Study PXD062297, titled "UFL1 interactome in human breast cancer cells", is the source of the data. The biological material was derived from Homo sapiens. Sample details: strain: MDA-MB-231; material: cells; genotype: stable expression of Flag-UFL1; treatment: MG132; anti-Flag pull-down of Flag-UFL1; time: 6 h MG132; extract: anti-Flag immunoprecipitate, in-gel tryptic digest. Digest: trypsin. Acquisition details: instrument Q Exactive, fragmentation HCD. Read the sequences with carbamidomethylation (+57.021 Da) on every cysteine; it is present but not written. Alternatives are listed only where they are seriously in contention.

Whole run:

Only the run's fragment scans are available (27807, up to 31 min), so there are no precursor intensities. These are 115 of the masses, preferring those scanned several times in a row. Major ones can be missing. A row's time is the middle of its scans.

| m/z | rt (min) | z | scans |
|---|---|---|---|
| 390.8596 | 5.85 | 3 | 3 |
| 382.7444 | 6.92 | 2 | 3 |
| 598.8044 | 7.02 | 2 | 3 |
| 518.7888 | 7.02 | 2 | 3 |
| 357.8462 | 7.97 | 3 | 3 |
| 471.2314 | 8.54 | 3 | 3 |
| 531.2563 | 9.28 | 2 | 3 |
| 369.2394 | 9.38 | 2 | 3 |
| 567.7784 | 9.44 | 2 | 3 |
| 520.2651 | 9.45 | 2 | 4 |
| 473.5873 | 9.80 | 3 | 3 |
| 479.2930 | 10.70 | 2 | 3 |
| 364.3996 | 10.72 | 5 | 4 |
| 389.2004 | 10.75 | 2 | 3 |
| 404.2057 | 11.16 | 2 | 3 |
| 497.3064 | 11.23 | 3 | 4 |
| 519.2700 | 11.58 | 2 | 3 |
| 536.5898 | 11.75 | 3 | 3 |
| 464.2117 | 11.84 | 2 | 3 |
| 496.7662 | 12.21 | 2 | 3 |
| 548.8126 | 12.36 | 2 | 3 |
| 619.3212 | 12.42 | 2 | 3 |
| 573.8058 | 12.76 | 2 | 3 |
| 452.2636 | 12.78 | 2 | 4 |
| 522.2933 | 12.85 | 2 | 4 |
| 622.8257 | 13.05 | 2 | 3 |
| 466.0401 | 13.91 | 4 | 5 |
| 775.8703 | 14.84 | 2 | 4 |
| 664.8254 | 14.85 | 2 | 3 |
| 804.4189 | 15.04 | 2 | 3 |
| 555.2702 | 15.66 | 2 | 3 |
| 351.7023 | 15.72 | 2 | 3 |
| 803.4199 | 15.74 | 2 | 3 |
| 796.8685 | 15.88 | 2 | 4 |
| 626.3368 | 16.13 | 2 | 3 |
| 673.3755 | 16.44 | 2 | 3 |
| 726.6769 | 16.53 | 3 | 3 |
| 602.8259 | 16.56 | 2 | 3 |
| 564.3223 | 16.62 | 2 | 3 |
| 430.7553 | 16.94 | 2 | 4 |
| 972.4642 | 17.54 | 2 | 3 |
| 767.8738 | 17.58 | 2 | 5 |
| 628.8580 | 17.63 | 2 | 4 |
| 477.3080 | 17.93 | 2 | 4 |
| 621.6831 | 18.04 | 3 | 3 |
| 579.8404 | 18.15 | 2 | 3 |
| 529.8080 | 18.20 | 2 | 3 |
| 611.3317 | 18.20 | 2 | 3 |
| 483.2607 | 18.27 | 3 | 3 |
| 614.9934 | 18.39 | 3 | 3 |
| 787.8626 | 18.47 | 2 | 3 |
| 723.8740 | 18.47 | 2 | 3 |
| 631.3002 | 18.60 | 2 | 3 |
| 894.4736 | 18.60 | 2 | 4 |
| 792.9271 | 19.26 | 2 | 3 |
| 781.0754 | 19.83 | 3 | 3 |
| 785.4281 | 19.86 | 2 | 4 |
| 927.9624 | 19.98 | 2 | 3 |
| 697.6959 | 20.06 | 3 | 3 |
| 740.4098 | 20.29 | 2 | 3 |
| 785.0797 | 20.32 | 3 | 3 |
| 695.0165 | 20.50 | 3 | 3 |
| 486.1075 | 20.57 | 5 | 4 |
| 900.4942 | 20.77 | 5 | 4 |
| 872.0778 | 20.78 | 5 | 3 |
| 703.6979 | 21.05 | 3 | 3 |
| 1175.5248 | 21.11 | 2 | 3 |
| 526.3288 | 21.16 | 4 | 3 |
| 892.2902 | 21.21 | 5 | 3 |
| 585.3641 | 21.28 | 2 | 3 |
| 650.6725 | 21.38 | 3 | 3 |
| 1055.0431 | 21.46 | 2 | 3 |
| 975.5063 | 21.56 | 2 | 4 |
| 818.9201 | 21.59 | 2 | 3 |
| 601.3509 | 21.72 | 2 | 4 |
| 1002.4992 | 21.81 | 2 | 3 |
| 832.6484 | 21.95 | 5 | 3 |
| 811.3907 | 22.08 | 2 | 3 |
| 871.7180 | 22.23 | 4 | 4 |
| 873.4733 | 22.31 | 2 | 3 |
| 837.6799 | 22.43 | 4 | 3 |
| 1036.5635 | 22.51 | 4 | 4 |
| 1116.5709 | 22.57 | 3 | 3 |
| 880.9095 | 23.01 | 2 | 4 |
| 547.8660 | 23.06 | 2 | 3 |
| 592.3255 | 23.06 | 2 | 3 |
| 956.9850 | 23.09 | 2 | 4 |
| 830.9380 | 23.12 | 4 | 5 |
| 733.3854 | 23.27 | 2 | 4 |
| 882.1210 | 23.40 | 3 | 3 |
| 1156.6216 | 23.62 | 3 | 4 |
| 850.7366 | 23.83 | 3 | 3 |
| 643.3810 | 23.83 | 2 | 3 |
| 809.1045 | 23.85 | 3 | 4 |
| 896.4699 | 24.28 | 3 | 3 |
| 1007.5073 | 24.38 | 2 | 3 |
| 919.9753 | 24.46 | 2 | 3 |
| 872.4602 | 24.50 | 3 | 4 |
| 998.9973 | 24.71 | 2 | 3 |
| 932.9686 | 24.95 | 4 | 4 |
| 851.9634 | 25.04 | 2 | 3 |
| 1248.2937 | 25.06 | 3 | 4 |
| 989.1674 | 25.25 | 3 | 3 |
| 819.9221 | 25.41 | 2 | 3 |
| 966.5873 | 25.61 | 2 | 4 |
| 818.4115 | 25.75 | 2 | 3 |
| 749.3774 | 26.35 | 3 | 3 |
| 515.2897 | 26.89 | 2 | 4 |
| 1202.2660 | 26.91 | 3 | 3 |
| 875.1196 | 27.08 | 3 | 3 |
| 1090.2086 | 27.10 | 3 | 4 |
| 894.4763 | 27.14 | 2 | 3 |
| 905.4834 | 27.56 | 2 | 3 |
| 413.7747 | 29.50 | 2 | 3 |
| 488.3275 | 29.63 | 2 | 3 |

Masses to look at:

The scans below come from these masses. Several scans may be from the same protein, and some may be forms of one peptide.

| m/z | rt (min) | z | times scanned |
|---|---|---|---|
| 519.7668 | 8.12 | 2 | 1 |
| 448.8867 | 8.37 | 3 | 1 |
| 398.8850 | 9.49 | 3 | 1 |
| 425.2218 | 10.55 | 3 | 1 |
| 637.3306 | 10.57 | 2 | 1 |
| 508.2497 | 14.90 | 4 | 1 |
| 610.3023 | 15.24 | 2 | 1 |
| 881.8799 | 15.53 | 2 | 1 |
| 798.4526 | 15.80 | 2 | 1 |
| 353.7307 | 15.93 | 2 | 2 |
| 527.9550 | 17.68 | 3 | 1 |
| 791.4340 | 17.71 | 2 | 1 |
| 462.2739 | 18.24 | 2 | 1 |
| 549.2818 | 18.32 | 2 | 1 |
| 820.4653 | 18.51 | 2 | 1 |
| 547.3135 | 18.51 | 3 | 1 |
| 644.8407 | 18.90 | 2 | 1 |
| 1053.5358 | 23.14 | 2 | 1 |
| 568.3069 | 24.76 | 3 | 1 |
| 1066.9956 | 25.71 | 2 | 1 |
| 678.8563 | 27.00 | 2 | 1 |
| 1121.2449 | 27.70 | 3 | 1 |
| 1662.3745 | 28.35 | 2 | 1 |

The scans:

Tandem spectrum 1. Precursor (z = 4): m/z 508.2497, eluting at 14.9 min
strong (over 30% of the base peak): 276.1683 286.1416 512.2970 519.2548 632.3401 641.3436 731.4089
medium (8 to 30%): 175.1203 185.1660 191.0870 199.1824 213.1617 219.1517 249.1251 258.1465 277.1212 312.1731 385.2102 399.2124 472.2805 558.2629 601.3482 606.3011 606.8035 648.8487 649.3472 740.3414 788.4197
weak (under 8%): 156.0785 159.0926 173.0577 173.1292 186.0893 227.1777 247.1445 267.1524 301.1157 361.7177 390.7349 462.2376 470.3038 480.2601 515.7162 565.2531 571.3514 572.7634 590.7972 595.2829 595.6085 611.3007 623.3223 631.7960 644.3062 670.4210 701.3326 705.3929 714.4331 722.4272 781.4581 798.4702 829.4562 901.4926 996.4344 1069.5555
Candidates, best first: {"VFDEHKEEDLFELSHR": 0.99}
Protein: Protein diaphanous homolog 3 (DIAPH3, Q9NSV4)
Ion assignments: y4 (512.2970); y5 (641.3436); y3 (399.2124); y1 (175.1203); y6 (788.4197); a2 (219.1517); y5-H2O++ (312.1731); y15+++ (644.3062); b9++ (565.2531); y14+++ (595.2829); y7 (901.4926); y5-H2O (623.3223); b2 (247.1445)

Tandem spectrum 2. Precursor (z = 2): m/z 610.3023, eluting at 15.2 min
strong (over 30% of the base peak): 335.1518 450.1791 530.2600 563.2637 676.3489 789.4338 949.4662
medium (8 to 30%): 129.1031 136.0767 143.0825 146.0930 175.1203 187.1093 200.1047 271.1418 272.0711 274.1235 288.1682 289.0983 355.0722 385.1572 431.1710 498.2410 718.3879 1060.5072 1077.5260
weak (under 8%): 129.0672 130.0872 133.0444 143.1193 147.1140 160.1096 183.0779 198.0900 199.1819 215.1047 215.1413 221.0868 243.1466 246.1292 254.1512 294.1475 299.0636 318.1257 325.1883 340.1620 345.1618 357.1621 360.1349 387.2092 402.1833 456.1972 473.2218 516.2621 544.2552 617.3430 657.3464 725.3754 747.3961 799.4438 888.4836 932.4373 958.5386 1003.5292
Candidates, best first: {"AAQCLLLDCR": 0.99}
Protein: Dual specificity protein phosphatase 1 (DUSP1, P28562)
Ion assignments: y2 (335.1518); y7 (949.4662); y5 (676.3489); y4 (563.2637); y6 (789.4338); y3 (450.1791); y8-H2O++ (530.2600); b2 (143.0825); b3 (271.1418); y8-NH3 (1060.5072); y8 (1077.5260); b4 (431.1710); y1 (175.1203); internal-QC (289.0983); internal-AQ (200.1047); internal-CL (274.1235); internal-CL-CO (246.1292); internal-CLL (387.2092); y2-NH3 (318.1257); b5 (544.2552); a5 (516.2621); y7-NH3 (932.4373); internal-AQC (360.1349); a3 (243.1466); internal-QCL (402.1833); immonium C(cam) (133.0444); b6 (657.3464); internal-AQCL (473.2218)

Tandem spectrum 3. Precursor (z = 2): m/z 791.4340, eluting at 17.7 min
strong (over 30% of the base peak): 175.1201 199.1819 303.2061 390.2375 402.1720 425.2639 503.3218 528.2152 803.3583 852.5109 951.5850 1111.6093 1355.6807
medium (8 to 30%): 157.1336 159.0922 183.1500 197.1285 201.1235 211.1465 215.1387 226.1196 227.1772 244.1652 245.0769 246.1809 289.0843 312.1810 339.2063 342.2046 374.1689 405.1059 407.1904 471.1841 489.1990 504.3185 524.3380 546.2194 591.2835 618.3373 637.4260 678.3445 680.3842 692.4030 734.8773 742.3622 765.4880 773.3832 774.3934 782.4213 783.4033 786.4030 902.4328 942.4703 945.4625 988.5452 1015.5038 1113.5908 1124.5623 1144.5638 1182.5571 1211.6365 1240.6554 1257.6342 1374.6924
Candidates, best first: {"LIDECVSQIVLHR": 0.90}
Protein: Protein diaphanous homolog 3 (DIAPH3, Q9NSV4)
Ion assignments: y7 (852.5109); y11 (1355.6807); a2 (199.1819); y1 (175.1201); y9 (1111.6093); y8 (951.5850); y3 (425.2639); y2 (312.1810); y11++ (678.3445); y4 (524.3380); y10 (1240.6554); b2 (227.1772); prec-H2O++ (782.4213); y6 (765.4880); y5 (637.4260); b3 (342.2046); internal-DE (245.0769); y12++ (734.8773)

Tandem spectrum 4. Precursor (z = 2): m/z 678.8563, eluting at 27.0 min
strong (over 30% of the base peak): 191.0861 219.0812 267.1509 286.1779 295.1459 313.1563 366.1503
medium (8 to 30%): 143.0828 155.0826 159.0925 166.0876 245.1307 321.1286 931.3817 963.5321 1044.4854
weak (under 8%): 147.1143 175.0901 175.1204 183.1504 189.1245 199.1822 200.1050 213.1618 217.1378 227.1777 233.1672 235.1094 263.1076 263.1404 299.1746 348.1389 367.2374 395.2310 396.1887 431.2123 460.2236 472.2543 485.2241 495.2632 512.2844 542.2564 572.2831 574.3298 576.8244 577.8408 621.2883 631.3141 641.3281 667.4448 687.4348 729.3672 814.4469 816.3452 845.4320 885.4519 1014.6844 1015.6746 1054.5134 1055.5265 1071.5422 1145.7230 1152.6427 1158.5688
Candidates, best first: {"AAGVNVEPFWPGL": 0.99}
Protein: Large ribosomal subunit protein P1 (RPLP1, P05386)
Ion assignments: y3 (286.1779); immonium W (159.0925); b2 (143.0828); b6 (512.2844); internal-PFW (431.2123); b7 (641.3281); y4 (472.2543); b9 (885.4519); y2 (189.1245); b3 (200.1050); b10 (1071.5422); b4 (299.1746); b6-NH3 (495.2632); b10-NH3 (1054.5134); b5-NH3 (396.1887); y7 (845.4320)

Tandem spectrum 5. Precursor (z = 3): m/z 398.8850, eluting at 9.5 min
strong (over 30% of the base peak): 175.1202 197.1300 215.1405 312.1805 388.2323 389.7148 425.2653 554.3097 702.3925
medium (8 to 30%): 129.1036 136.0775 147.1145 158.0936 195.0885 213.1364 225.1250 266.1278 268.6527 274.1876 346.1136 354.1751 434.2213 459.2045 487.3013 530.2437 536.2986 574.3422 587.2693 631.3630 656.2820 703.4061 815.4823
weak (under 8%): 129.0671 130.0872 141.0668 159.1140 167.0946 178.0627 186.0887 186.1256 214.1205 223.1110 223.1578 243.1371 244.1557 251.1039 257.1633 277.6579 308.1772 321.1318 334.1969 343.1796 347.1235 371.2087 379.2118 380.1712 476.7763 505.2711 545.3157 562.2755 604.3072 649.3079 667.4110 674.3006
Candidates, best first: {"NAGHIAGSVNVR": 0.99}
Protein: Dual specificity protein phosphatase 1 (DUSP1, P28562)
Ion assignments: y3 (388.2323); y1 (175.1202); y7 (702.3925); y6 (631.3630); a2 (158.0936); y8 (815.4823); y4 (487.3013); y2 (274.1876); internal-AGH (266.1278); y5 (574.3422); y3-NH3 (371.2087); y4++ (244.1557); y7-NH3++ (343.1796); b4 (380.1712); internal-AGHI (379.2118); y9++ (476.7763); y2-NH3 (257.1633); b2 (186.0887)

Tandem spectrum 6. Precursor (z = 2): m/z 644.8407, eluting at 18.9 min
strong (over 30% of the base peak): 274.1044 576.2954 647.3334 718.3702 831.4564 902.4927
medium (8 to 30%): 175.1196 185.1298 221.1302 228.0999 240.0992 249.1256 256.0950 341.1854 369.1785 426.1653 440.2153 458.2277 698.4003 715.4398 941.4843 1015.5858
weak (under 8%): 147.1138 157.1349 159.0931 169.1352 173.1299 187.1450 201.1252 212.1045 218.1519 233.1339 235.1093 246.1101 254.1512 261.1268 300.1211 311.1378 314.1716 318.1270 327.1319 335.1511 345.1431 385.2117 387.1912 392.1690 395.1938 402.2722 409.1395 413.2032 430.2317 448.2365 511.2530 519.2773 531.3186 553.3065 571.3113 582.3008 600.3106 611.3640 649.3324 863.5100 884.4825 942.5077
Candidates, best first: {"DGTLALAAGALCR": 0.99}
Protein: Dual specificity protein phosphatase 1 (DUSP1, P28562)
Ion assignments: y7 (718.3702); y8 (831.4564); y9 (902.4927); y6 (647.3334); y5 (576.2954); b3 (274.1044); b3-H2O (256.0950); b5-H2O (440.2153); b5 (458.2277); b4-H2O (369.1785); y1 (175.1196); y10 (1015.5858); internal-LA (185.1298); b6-H2O (553.3065); internal-LA-CO (157.1349); y2 (335.1511); b6 (571.3113); y2-NH3 (318.1270); b4 (387.1912); a3 (246.1101); a5 (430.2317); y3 (448.2365); y4 (519.2773)

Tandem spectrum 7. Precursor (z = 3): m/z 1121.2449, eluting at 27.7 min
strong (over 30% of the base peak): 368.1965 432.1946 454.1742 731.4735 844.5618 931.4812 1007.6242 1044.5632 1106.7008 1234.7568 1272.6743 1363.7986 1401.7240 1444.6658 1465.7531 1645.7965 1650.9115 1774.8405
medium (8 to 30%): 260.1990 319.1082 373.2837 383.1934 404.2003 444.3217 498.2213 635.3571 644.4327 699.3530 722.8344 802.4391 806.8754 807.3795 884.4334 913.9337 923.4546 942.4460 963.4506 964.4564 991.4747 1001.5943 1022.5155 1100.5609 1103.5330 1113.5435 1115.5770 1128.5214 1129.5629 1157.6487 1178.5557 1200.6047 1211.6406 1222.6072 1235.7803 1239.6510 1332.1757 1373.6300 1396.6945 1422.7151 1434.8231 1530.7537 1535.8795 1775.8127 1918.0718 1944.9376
Candidates, best first: {"LGGGM[+15.9949]PGLGQGPPTDAPAVDTAEQVYISSLALLK plus a sodium ion in place of a proton (+21.982 Da), site not determined": 0.90}
Protein: 26S proteasome non-ATPase regulatory subunit 14 (PSMD14, O00487)
Ion assignments: y9 (1007.6242); y10 (1106.7008); y12 (1363.7986); b16 (1444.6658); y29++ (1465.7531); y7 (731.4735); y11 (1234.7568); y15 (1650.9115); b5 (432.1946); b5-CH4SO (368.1965); y8 (844.5618); y26++ (1332.1757); b11-H2O (923.4546); y24++ (1239.6510); b8 (699.3530); y30-NH3++ (1530.7537); y2 (260.1990); y14 (1535.8795); y13 (1434.8231); internal-PAVD (383.1934); b10 (884.4334); b15 (1373.6300); y18 (1918.0718); prec-NH3+++ (1115.5770); internal-GGGM[+15.9949] (319.1082); b8-CH4SO (635.3571); a5 (404.2003); y3 (373.2837); y4 (444.3217); y6 (644.4327)

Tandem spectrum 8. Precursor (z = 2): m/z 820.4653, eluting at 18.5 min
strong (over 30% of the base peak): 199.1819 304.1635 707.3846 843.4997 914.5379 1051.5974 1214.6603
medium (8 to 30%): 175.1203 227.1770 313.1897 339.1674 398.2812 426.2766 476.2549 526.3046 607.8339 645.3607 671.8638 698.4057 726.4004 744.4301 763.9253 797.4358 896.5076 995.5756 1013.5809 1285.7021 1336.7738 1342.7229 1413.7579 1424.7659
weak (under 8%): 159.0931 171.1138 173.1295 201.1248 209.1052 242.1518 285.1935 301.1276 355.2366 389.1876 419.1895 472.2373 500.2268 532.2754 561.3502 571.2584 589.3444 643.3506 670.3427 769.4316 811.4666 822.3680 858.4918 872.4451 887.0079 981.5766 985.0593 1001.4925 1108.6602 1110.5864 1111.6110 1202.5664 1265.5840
Candidates, best first: {"LLAGAYHAVVLLDER": 0.99}
Protein: Dual specificity protein phosphatase 1 (DUSP1, P28562)
Ion assignments: y2 (304.1635); y9 (1051.5974); y8 (914.5379); y13++ (707.3846); y7 (843.4997); a2 (199.1819); y10 (1214.6603); y1 (175.1203); y13 (1413.7579); y6 (744.4301); b2 (227.1770); b7 (726.4004); b8 (797.4358); b13 (1336.7738); y9++ (526.3046); y12 (1342.7229); y12++ (671.8638); b9 (896.5076); y5 (645.3607); y14++ (763.9253); b10 (995.5756); internal-LAGA (313.1897); a7 (698.4057); b5 (426.2766); y10++ (607.8339); y11 (1285.7021); a5 (398.2812); internal-LAG (242.1518); b11 (1108.6602); y4 (532.2754); b4 (355.2366); y3 (419.1895); prec-H2O++ (811.4666); internal-AV (171.1138); y11++ (643.3506); internal-HA (209.1052); b6 (589.3444)

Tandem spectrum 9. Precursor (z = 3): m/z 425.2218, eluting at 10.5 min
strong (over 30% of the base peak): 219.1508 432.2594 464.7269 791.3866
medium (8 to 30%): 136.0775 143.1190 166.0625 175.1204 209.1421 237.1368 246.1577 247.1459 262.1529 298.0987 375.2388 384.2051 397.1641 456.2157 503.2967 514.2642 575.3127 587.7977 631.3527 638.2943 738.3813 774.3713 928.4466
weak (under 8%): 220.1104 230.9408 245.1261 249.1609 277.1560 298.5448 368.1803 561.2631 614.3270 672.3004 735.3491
Candidates, best first: {"VFVHCQAGISR": 0.99}
Protein: Dual specificity protein phosphatase 1 (DUSP1, P28562)
Ion assignments: y8++ (464.7269); y7 (791.3866); a2 (219.1508); y4 (432.2594); y10++ (587.7977); y5 (503.2967); y6 (631.3527); internal-VH (237.1368); y9++ (514.2642); internal-FVH (384.2051); y8 (928.4466); y2 (262.1529); y1 (175.1204); internal-HC (298.0987); y3 (375.2388); y8-NH3++ (456.2157); internal-VH-CO (209.1421); b2 (247.1459); y2-NH3 (245.1261); y6-NH3 (614.3270)

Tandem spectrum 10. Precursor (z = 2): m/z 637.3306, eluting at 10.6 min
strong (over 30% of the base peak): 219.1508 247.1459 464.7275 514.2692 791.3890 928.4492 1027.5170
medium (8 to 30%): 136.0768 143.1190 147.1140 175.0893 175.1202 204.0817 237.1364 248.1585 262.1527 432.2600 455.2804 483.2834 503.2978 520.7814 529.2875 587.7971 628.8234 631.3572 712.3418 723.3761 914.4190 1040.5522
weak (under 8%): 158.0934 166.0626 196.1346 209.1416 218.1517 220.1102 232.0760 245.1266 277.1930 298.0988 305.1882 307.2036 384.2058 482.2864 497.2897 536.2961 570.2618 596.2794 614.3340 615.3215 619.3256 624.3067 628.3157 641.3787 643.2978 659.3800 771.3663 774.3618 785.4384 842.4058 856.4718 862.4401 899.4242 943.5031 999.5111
Same neutral mass as scan 9, at another charge and at about the same time. The peaks in common include scan 9's y2, y4, y5, y6, y7, y8, y8++ and y10++.
Candidates, best first: {"VFVHCQAGISR": 0.99}
Protein: Dual specificity protein phosphatase 1 (DUSP1, P28562)
Ion assignments: y8++ (464.7275); y7 (791.3890); y8 (928.4492); b2 (247.1459); a2 (219.1508); y9 (1027.5170); y6 (631.3572); y10++ (587.7971); y1 (175.1202); internal-VH (237.1364); y5 (503.2978); prec-NH3++ (628.8234); y4 (432.2600); y2 (262.1527); internal-VH-CO (209.1416); internal-HC (298.0988); y2-NH3 (245.1266); y7-NH3 (774.3618); y1-NH3 (158.0934); b6 (771.3663); b8 (899.4242); internal-FVH (384.2058); b7 (842.4058); y6-NH3 (614.3340)

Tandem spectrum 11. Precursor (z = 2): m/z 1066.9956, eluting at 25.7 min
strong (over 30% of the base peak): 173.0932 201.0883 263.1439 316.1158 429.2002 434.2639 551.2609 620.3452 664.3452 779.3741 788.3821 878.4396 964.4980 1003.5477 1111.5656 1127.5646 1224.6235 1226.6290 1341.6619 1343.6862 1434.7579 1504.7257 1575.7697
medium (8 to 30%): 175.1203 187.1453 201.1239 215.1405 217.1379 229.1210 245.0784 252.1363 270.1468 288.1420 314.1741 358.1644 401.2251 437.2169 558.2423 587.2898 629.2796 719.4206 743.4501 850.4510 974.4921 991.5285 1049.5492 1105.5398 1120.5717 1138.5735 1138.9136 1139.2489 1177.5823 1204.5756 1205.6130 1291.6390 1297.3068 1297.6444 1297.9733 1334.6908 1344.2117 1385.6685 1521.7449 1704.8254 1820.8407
Candidates, best first: {"AELDEAYDVYNMVWSTVK": 0.90}
Protein: Protein diaphanous homolog 3 (DIAPH3, Q9NSV4)
Ion assignments: y9 (1127.5646); b2 (201.0883); y12 (1504.7257); y11 (1341.6619); y5 (620.3452); y10 (1226.6290); y4 (434.2639); y8 (964.4980); a2 (173.0932); b4 (429.2002); y13 (1575.7697); internal-DEA (316.1158); y13++ (788.3821); y13-H2O++ (779.3741); internal-LD (229.1210); internal-DE (245.0784); internal-ELD (358.1644); y7 (850.4510); b5 (558.2423); y6 (719.4206); b6 (629.2796); y14 (1704.8254); internal-TV (201.1239); b3 (314.1741)

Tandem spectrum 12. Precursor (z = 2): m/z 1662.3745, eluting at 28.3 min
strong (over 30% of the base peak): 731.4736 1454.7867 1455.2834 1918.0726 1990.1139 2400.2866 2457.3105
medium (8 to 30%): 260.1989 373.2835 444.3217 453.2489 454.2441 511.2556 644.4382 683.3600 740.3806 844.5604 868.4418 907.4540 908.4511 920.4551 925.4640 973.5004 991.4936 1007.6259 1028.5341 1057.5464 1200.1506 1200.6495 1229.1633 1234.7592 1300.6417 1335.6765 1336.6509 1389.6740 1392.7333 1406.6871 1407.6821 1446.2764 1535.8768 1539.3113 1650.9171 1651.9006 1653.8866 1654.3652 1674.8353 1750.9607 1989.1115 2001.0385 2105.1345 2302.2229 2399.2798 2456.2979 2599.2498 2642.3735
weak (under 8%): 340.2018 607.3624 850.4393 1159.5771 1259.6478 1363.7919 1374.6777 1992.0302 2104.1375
Against scan 7, this peptide measures about 37.98 Da lighter. Shared peaks include scan 7's y7, y8, y9, y11, y12, y14, y15 and y18. Moved by the same mass: that scan's b16 to 1406.6871.
Candidates, best first: {"LGGGMPGLGQGPPTDAPAVDTAEQVYISSLALLK": 0.99}
Protein: 26S proteasome non-ATPase regulatory subunit 14 (PSMD14, O00487)
Ion assignments: y29++ isotope (1455.2834); y23 isotope (2400.2866); y18 (1918.0726); y24 isotope (2457.3105); y19 isotope (1990.1139); y7 (731.4736); y29++ (1454.7867); y19 (1989.1115); y9 (1007.6259); y23++ isotope (1200.6495); b10 (868.4418); y23 (2399.2798); y24 (2456.2979); b11 (925.4640); y15 (1650.9171); b16 isotope (1407.6821); b8 (683.3600); internal-PGLGQ (453.2489); b16 (1406.6871); y4 (444.3217); y14 (1535.8768); y23++ (1200.1506); y3 (373.2835); y8 (844.5604); y20 isotope (2105.1345); y6 (644.4382); y29-NH3++ (1446.2764); b9 (740.3806); b16-NH3 (1389.6740); y22 (2302.2229); b11-H2O (907.4540); y11 (1234.7592); y2 (260.1989); y12 (1363.7919); b10-H2O (850.4393); y20 (2104.1375)

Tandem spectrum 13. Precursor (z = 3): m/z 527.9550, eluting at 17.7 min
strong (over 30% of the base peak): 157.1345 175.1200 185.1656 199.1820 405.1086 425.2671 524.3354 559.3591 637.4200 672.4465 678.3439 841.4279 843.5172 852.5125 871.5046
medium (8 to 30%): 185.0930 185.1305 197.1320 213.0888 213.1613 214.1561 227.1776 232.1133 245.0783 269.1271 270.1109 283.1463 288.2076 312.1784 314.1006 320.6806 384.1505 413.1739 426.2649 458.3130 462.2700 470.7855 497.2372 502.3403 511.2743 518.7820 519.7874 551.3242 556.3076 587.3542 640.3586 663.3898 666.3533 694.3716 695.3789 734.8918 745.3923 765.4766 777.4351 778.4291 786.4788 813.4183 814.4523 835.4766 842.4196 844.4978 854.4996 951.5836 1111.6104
Same neutral mass as scan 3, at another charge and at about the same time. The peaks in common include scan 3's y4, y5, y6, y7, y8, y9, y11++ and y12++.
Candidates, best first: {"LIDECVSQIVLHR": 0.99}
Protein: Protein diaphanous homolog 3 (DIAPH3, Q9NSV4)
Ion assignments: a2 (199.1820); y7 (852.5125); y4 (524.3354); y1 (175.1200); y3 (425.2671); y5 (637.4200); y11++ (678.3439); internal-DEC (405.1086); y8 (951.5836); y2 (312.1784); b2 (227.1776); y9++ (556.3076); y9 (1111.6104); b12-H2O++ (695.3789); y7-NH3 (835.4766); y6 (765.4766); y12++ (734.8918)

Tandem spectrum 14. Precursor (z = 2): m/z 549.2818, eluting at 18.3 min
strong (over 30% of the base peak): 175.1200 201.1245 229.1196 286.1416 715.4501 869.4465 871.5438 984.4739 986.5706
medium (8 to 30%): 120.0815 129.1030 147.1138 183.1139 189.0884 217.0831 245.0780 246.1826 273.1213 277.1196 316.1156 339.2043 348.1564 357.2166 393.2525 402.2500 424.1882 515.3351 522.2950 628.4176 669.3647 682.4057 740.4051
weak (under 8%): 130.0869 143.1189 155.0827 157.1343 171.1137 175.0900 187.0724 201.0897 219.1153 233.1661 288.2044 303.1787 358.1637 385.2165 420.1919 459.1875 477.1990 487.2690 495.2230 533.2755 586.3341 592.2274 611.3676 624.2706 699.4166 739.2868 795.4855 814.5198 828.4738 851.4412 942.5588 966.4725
Candidates, best first: {"LDEAFEFVK": 0.99}
Protein: Dual specificity protein phosphatase 1 (DUSP1, P28562)
Ion assignments: b2 (229.1196); a2 (201.1245); y8 (984.4739); y7 (869.4465); y6 (740.4051); y5 (669.3647); y3 (393.2525); y1-H2O (129.1030); y1 (147.1138); immonium F (120.0815); y4 (522.2950); internal-EAF (348.1564); internal-DEA (316.1156); y2 (246.1826); internal-FEF (424.1882); y1-NH3 (130.0869); y7-H2O (851.4412); b3 (358.1637); internal-EAFE (477.1990)

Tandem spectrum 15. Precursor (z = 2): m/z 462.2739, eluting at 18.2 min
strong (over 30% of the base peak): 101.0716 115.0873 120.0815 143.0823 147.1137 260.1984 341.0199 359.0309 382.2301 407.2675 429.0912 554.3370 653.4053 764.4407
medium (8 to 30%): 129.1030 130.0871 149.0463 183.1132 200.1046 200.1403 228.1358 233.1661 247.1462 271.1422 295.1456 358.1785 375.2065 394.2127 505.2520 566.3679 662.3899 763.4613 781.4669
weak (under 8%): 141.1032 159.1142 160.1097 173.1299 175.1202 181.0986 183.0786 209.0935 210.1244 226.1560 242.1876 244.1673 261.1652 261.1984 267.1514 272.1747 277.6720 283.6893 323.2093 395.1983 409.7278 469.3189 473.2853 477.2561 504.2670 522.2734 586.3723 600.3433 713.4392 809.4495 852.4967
Candidates, best first: {"AAQVFFLK": 0.99}
Protein: Dual specificity protein phosphatase 1 (DUSP1, P28562)
Ion assignments: a2 (115.0873); immonium F (120.0815); y5 (653.4053); b2 (143.0823); immonium Q (101.0716); y4 (554.3370); y6-NH3 (764.4407); y1 (147.1137); y2 (260.1984); y3 (407.2675); y6 (781.4669); b3 (271.1422); y1-H2O (129.1030); y1-NH3 (130.0871); internal-AQ (200.1046); internal-VF (247.1462); internal-VFF (394.2127); internal-QV-CO (200.1403); internal-FF (295.1456); internal-QVF (375.2065); internal-QV (228.1358); y7 (852.4967); y4++ (277.6720); internal-QVFF (522.2734); internal-FF-CO (267.1514); y2-H2O (242.1876)

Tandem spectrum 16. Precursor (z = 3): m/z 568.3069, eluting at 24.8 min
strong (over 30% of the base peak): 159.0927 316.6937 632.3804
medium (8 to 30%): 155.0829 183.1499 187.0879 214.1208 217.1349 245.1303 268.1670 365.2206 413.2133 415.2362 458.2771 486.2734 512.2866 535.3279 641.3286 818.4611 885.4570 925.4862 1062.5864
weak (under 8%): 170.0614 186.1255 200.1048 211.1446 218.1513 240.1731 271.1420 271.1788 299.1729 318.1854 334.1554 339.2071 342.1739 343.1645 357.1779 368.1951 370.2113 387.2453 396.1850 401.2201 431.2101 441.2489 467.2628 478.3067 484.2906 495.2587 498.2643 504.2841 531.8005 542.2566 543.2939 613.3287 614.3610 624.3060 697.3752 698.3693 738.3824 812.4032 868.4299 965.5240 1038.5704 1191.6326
Relative to scan 4, this peptide measures about 346.20 Da heavier. Shared peaks include that scan's b3, b4, b6, b7 and b9. Moved by the same mass: scan 4's y2 to 535.3279 (y5 here), y3 to 632.3804 (y6 here), y4 to 818.4611 (y7 here), y7 to 1191.6326 (y10 here).
Candidates, best first: {"AAGVNVEPFWPGLFAK": 0.99}
Protein: Large ribosomal subunit protein P1 (RPLP1, P05386)
Ion assignments: immonium W (159.0927); y6 (632.3804); y6++ (316.6937); y7 (818.4611); y5 (535.3279); y5++ (268.1670); y9 (1062.5864); internal-PF-CO (217.1349); b7 (641.3286); y3 (365.2206); b6 (512.2866); internal-PG (155.0829); internal-PF (245.1303); b9 (885.4570); internal-PGLF (415.2362); b5 (413.2133); internal-VN (214.1208); internal-PGLFA (486.2734); internal-GVN (271.1420); a4 (271.1788); internal-PFW (431.2101); internal-NVE (343.1645); b4 (299.1729); b3 (200.1048); internal-VN-CO (186.1255); b6-NH3 (495.2587); y2 (218.1513); b7-NH3 (624.3060); a6 (484.2906); b9-NH3 (868.4299); b8 (738.3824); y7-NH3++ (401.2201); internal-PFWPGL (698.3693); y8 (965.5240); y10 (1191.6326); internal-FW (334.1554); y9++ (531.8005); y4 (478.3067); internal-GLF (318.1854); internal-GVNV (370.2113)

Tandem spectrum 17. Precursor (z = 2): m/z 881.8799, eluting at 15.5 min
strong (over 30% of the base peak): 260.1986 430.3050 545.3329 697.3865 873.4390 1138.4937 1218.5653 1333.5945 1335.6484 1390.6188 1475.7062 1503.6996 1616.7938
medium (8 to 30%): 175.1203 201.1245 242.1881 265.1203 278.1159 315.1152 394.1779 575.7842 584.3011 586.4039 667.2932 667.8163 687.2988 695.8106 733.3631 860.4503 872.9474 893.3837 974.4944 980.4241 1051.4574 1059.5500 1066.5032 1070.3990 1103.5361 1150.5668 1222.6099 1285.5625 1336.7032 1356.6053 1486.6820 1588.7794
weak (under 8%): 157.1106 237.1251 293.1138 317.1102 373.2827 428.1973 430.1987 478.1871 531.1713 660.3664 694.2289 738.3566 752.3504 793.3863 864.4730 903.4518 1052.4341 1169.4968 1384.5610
Candidates, best first: {"GGYEAFSASCPELCSK": 0.90}
Protein: Dual specificity protein phosphatase 1 (DUSP1, P28562)
Ion assignments: y10 (1138.4937); y8 (980.4241); y11 (1285.5625); y6 (733.3631); y9 (1051.4574); y12 (1356.6053); y3 (394.1779); b3 (278.1159); y7 (893.3837); b5 (478.1871)
Further peaks fit a co-eluting peptide: RGPCIIYNEDNGIIK, 2+, precursor 881.46. Ions: y2 (260.1986); y3 (373.2827); y4 (430.3050); b5 (584.3011); b6 (697.3865); b7 (860.4503); b8 (974.4944); b9 (1103.5361); b10 (1218.5653)

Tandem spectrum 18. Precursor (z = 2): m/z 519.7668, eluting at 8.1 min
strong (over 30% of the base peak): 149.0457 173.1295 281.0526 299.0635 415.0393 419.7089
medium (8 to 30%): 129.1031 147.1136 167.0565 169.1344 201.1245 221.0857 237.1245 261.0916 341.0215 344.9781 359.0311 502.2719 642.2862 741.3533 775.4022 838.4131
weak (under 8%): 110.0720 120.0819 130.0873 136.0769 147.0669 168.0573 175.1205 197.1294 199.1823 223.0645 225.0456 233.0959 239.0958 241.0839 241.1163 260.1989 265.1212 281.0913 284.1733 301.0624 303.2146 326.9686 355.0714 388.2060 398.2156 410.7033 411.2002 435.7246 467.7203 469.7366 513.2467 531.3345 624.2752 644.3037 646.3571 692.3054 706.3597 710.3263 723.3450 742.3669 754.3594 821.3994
Candidates, best first: {"SIPVEDNHK": 0.99}
Protein: Dual specificity protein phosphatase 1 (DUSP1, P28562)
Ion assignments: y7++ (419.7089); a2 (173.1295); y7 (838.4131); y5 (642.2862); y6 (741.3533); y1 (147.1136); b2 (201.1245); y1-H2O (129.1031); immonium H (110.0720); y7-NH3++ (411.2002); y7-H2O++ (410.7033); y4 (513.2467); y1-NH3 (130.0873); internal-PVEDNH (692.3054); y2 (284.1733); y5-H2O (624.2752); y6-H2O (723.3450); y3 (398.2156)

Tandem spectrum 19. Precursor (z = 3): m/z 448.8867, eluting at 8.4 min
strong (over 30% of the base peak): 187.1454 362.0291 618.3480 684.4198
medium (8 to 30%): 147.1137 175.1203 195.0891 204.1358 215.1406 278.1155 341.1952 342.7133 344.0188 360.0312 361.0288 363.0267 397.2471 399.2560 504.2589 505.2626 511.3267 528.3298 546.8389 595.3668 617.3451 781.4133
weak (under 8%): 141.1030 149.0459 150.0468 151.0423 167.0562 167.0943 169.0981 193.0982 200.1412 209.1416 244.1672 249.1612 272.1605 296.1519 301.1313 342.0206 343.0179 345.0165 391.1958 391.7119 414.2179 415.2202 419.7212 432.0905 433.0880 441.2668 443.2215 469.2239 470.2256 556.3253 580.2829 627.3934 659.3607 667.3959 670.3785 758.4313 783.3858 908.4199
Candidates, best first: {"HWLAEQHHMR": 0.90}
Protein: Deoxynucleotidyltransferase terminal-interacting protein 1 (DNTTIP1, Q9H147)
Ion assignments: y1 (175.1203); y3 (443.2215); y4 (580.2829); y7 (908.4199); a2 (296.1519)

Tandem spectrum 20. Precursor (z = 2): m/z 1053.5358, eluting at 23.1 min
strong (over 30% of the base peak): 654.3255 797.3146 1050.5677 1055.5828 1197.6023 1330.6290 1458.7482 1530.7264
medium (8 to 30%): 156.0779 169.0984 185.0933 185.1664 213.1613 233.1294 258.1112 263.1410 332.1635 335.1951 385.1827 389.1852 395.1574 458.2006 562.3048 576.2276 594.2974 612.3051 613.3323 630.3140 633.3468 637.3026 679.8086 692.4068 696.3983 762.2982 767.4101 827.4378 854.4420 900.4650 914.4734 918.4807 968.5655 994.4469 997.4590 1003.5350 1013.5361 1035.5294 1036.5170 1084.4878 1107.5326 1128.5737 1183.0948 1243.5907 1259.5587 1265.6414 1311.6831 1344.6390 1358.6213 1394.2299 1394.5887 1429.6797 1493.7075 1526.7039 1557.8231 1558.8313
Candidates, best first: {"GTSTTTVFNFPVSIPVHSTN": 0.90}
Protein: Dual specificity protein phosphatase 1 (DUSP1, P28562)
Ion assignments: y6 (654.3255); y10 (1050.5677); y13 (1458.7482); y4 (458.2006); y12 (1311.6831); y8 (854.4420); y7 (767.4101); b7-H2O (630.3140); y14 isotope (1558.8313); y14 (1557.8231); y6-NH3 (637.3026)

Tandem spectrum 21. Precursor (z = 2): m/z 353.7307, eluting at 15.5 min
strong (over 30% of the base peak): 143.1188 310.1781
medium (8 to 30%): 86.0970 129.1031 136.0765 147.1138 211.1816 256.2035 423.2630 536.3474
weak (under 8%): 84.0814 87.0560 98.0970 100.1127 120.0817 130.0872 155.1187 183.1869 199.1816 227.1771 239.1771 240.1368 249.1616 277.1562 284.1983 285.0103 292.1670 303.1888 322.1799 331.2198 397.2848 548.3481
Candidates, best first: {"GLIIPPP": 0.70}
Protein: Eukaryotic translation initiation factor 5B (EIF5B, O60841) (or a close relative), if the peptide is right
Ion assignments: a2 (143.1188); y3 (310.1781); y4 (423.2630); a3 (256.2035); immonium L/I (86.0970); y5 (536.3474); internal-LI (227.1771); b3 (284.1983); internal-LI-CO (199.1816); y3-H2O (292.1670); b4 (397.2848)

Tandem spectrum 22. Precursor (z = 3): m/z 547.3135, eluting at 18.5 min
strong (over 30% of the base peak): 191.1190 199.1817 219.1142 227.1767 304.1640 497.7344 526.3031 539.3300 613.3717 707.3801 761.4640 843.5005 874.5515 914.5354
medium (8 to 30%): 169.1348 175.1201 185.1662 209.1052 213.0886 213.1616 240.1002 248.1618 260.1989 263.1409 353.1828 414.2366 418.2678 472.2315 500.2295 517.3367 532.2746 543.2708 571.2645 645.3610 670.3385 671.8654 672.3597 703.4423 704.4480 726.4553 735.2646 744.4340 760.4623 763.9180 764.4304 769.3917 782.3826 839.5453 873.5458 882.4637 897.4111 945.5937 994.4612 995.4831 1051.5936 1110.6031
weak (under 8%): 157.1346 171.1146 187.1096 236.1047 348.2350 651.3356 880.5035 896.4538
The same neutral mass as scan 8, in a different charge state and at about the same time. Recurring here: that scan's y6, y7, y8, y9, y9++, y12++, y13++ and y14++.
Candidates, best first: {"LLAGAYHAVVLLDER": 0.99}
Protein: Dual specificity protein phosphatase 1 (DUSP1, P28562)
Ion assignments: a2 (199.1817); y2 (304.1640); y13++ (707.3801); y8 (914.5354); y7 (843.5005); b2 (227.1767); y9++ (526.3031); y6 (744.4340); y9 (1051.5936); y5 (645.3610); y1 (175.1201); y14++ (763.9180); y12++ (671.8654); y4 (532.2746)
Further peaks fit a co-eluting peptide: FALGSVVAVTK, 2+, precursor 546.33. Ions: b2 (219.1142); y2 (248.1618); y4 (418.2678); y5 (517.3367); y7 (703.4423); y8 (760.4623); y9 (873.5458)

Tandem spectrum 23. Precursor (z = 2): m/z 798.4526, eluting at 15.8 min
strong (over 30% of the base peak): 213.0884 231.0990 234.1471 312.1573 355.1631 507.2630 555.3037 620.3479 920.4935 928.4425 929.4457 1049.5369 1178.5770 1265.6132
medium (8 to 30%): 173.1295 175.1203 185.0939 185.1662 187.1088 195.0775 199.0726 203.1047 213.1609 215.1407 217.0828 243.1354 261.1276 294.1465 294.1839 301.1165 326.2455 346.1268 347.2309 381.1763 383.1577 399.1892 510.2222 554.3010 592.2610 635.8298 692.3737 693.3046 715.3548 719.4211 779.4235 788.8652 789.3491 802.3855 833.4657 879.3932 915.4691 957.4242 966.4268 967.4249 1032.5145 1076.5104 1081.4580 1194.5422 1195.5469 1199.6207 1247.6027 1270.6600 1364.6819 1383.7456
Candidates, best first: {"VILAGNLLSHSTQSR": 0.90}
Protein: DNA polymerase delta subunit 2 (POLD2, P49005)
Ion assignments: b2 (213.1609); y7 (802.3855); y11 (1199.6207); a2 (185.1662); y13++ (692.3737); y8 (915.4691); y12 (1270.6600); y13 (1383.7456); b3 (326.2455); y12++ (635.8298); y1 (175.1203); y6 (715.3548)

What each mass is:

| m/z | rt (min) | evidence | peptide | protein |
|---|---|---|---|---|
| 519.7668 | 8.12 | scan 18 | SIPVEDNHK | DUSP1 |
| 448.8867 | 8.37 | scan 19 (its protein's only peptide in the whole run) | HWLAEQHHMR | DNTTIP1 (rests on one peptide) |
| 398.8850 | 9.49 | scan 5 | NAGHIAGSVNVR | DUSP1 |
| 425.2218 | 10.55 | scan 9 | VFVHCQAGISR | DUSP1 |
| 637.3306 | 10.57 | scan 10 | VFVHCQAGISR | DUSP1 |
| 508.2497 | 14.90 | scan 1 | VFDEHKEEDLFELSHR | DIAPH3 |
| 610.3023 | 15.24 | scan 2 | AAQCLLLDCR | DUSP1 |
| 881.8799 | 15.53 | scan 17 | GGYEAFSASCPELCSK | DUSP1 |
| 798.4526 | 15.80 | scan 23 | VILAGNLLSHSTQSR | POLD2 |
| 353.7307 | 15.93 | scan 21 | GLIIPPP (uncertain) | EIF5B (or a close relative), if the peptide is right |
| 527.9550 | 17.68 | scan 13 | LIDECVSQIVLHR | DIAPH3 |
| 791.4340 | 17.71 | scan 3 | LIDECVSQIVLHR | DIAPH3 |
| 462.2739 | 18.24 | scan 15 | AAQVFFLK | DUSP1 |
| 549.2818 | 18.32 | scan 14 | LDEAFEFVK | DUSP1 |
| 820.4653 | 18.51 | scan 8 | LLAGAYHAVVLLDER | DUSP1 |
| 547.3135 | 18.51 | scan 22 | LLAGAYHAVVLLDER | DUSP1 |
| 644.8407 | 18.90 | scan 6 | DGTLALAAGALCR | DUSP1 |
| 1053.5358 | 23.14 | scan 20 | GTSTTTVFNFPVSIPVHSTN | DUSP1 |
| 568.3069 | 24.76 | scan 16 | AAGVNVEPFWPGLFAK | RPLP1 |
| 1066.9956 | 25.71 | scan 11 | AELDEAYDVYNMVWSTVK | DIAPH3 |
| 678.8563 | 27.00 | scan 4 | AAGVNVEPFWPGL | RPLP1 |
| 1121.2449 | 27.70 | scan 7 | LGGGM[+15.9949]PGLGQGPPTDAPAVDTAEQVYISSLALLK with a sodium ion in place of a proton (+21.982 Da); the site is not settled | PSMD14 |
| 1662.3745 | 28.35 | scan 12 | LGGGMPGLGQGPPTDAPAVDTAEQVYISSLALLK | PSMD14 |

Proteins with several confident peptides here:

- Scans 1, 3, 11 and 13: 3 peptides of Protein diaphanous homolog 3 (DIAPH3, Q9NSV4). These scans cover residues 391-406, 412-429 and 460-472 of its 1193 residues.
- Scans 2, 5, 6, 8, 9, 10, 14, 15, 17, 18, 20 and 22: 10 peptides of Dual specificity protein phosphatase 1 (DUSP1, P28562). These scans cover residues 21-30, 36-47, 75-89, 99-111, 115-138, 222-230, 254-264, 281-289 and 332-351 of its 367 residues.
- Scans 4 and 16: 2 peptides of Large ribosomal subunit protein P1 (RPLP1, P05386). These scans cover residues 34-49 of its 114 residues.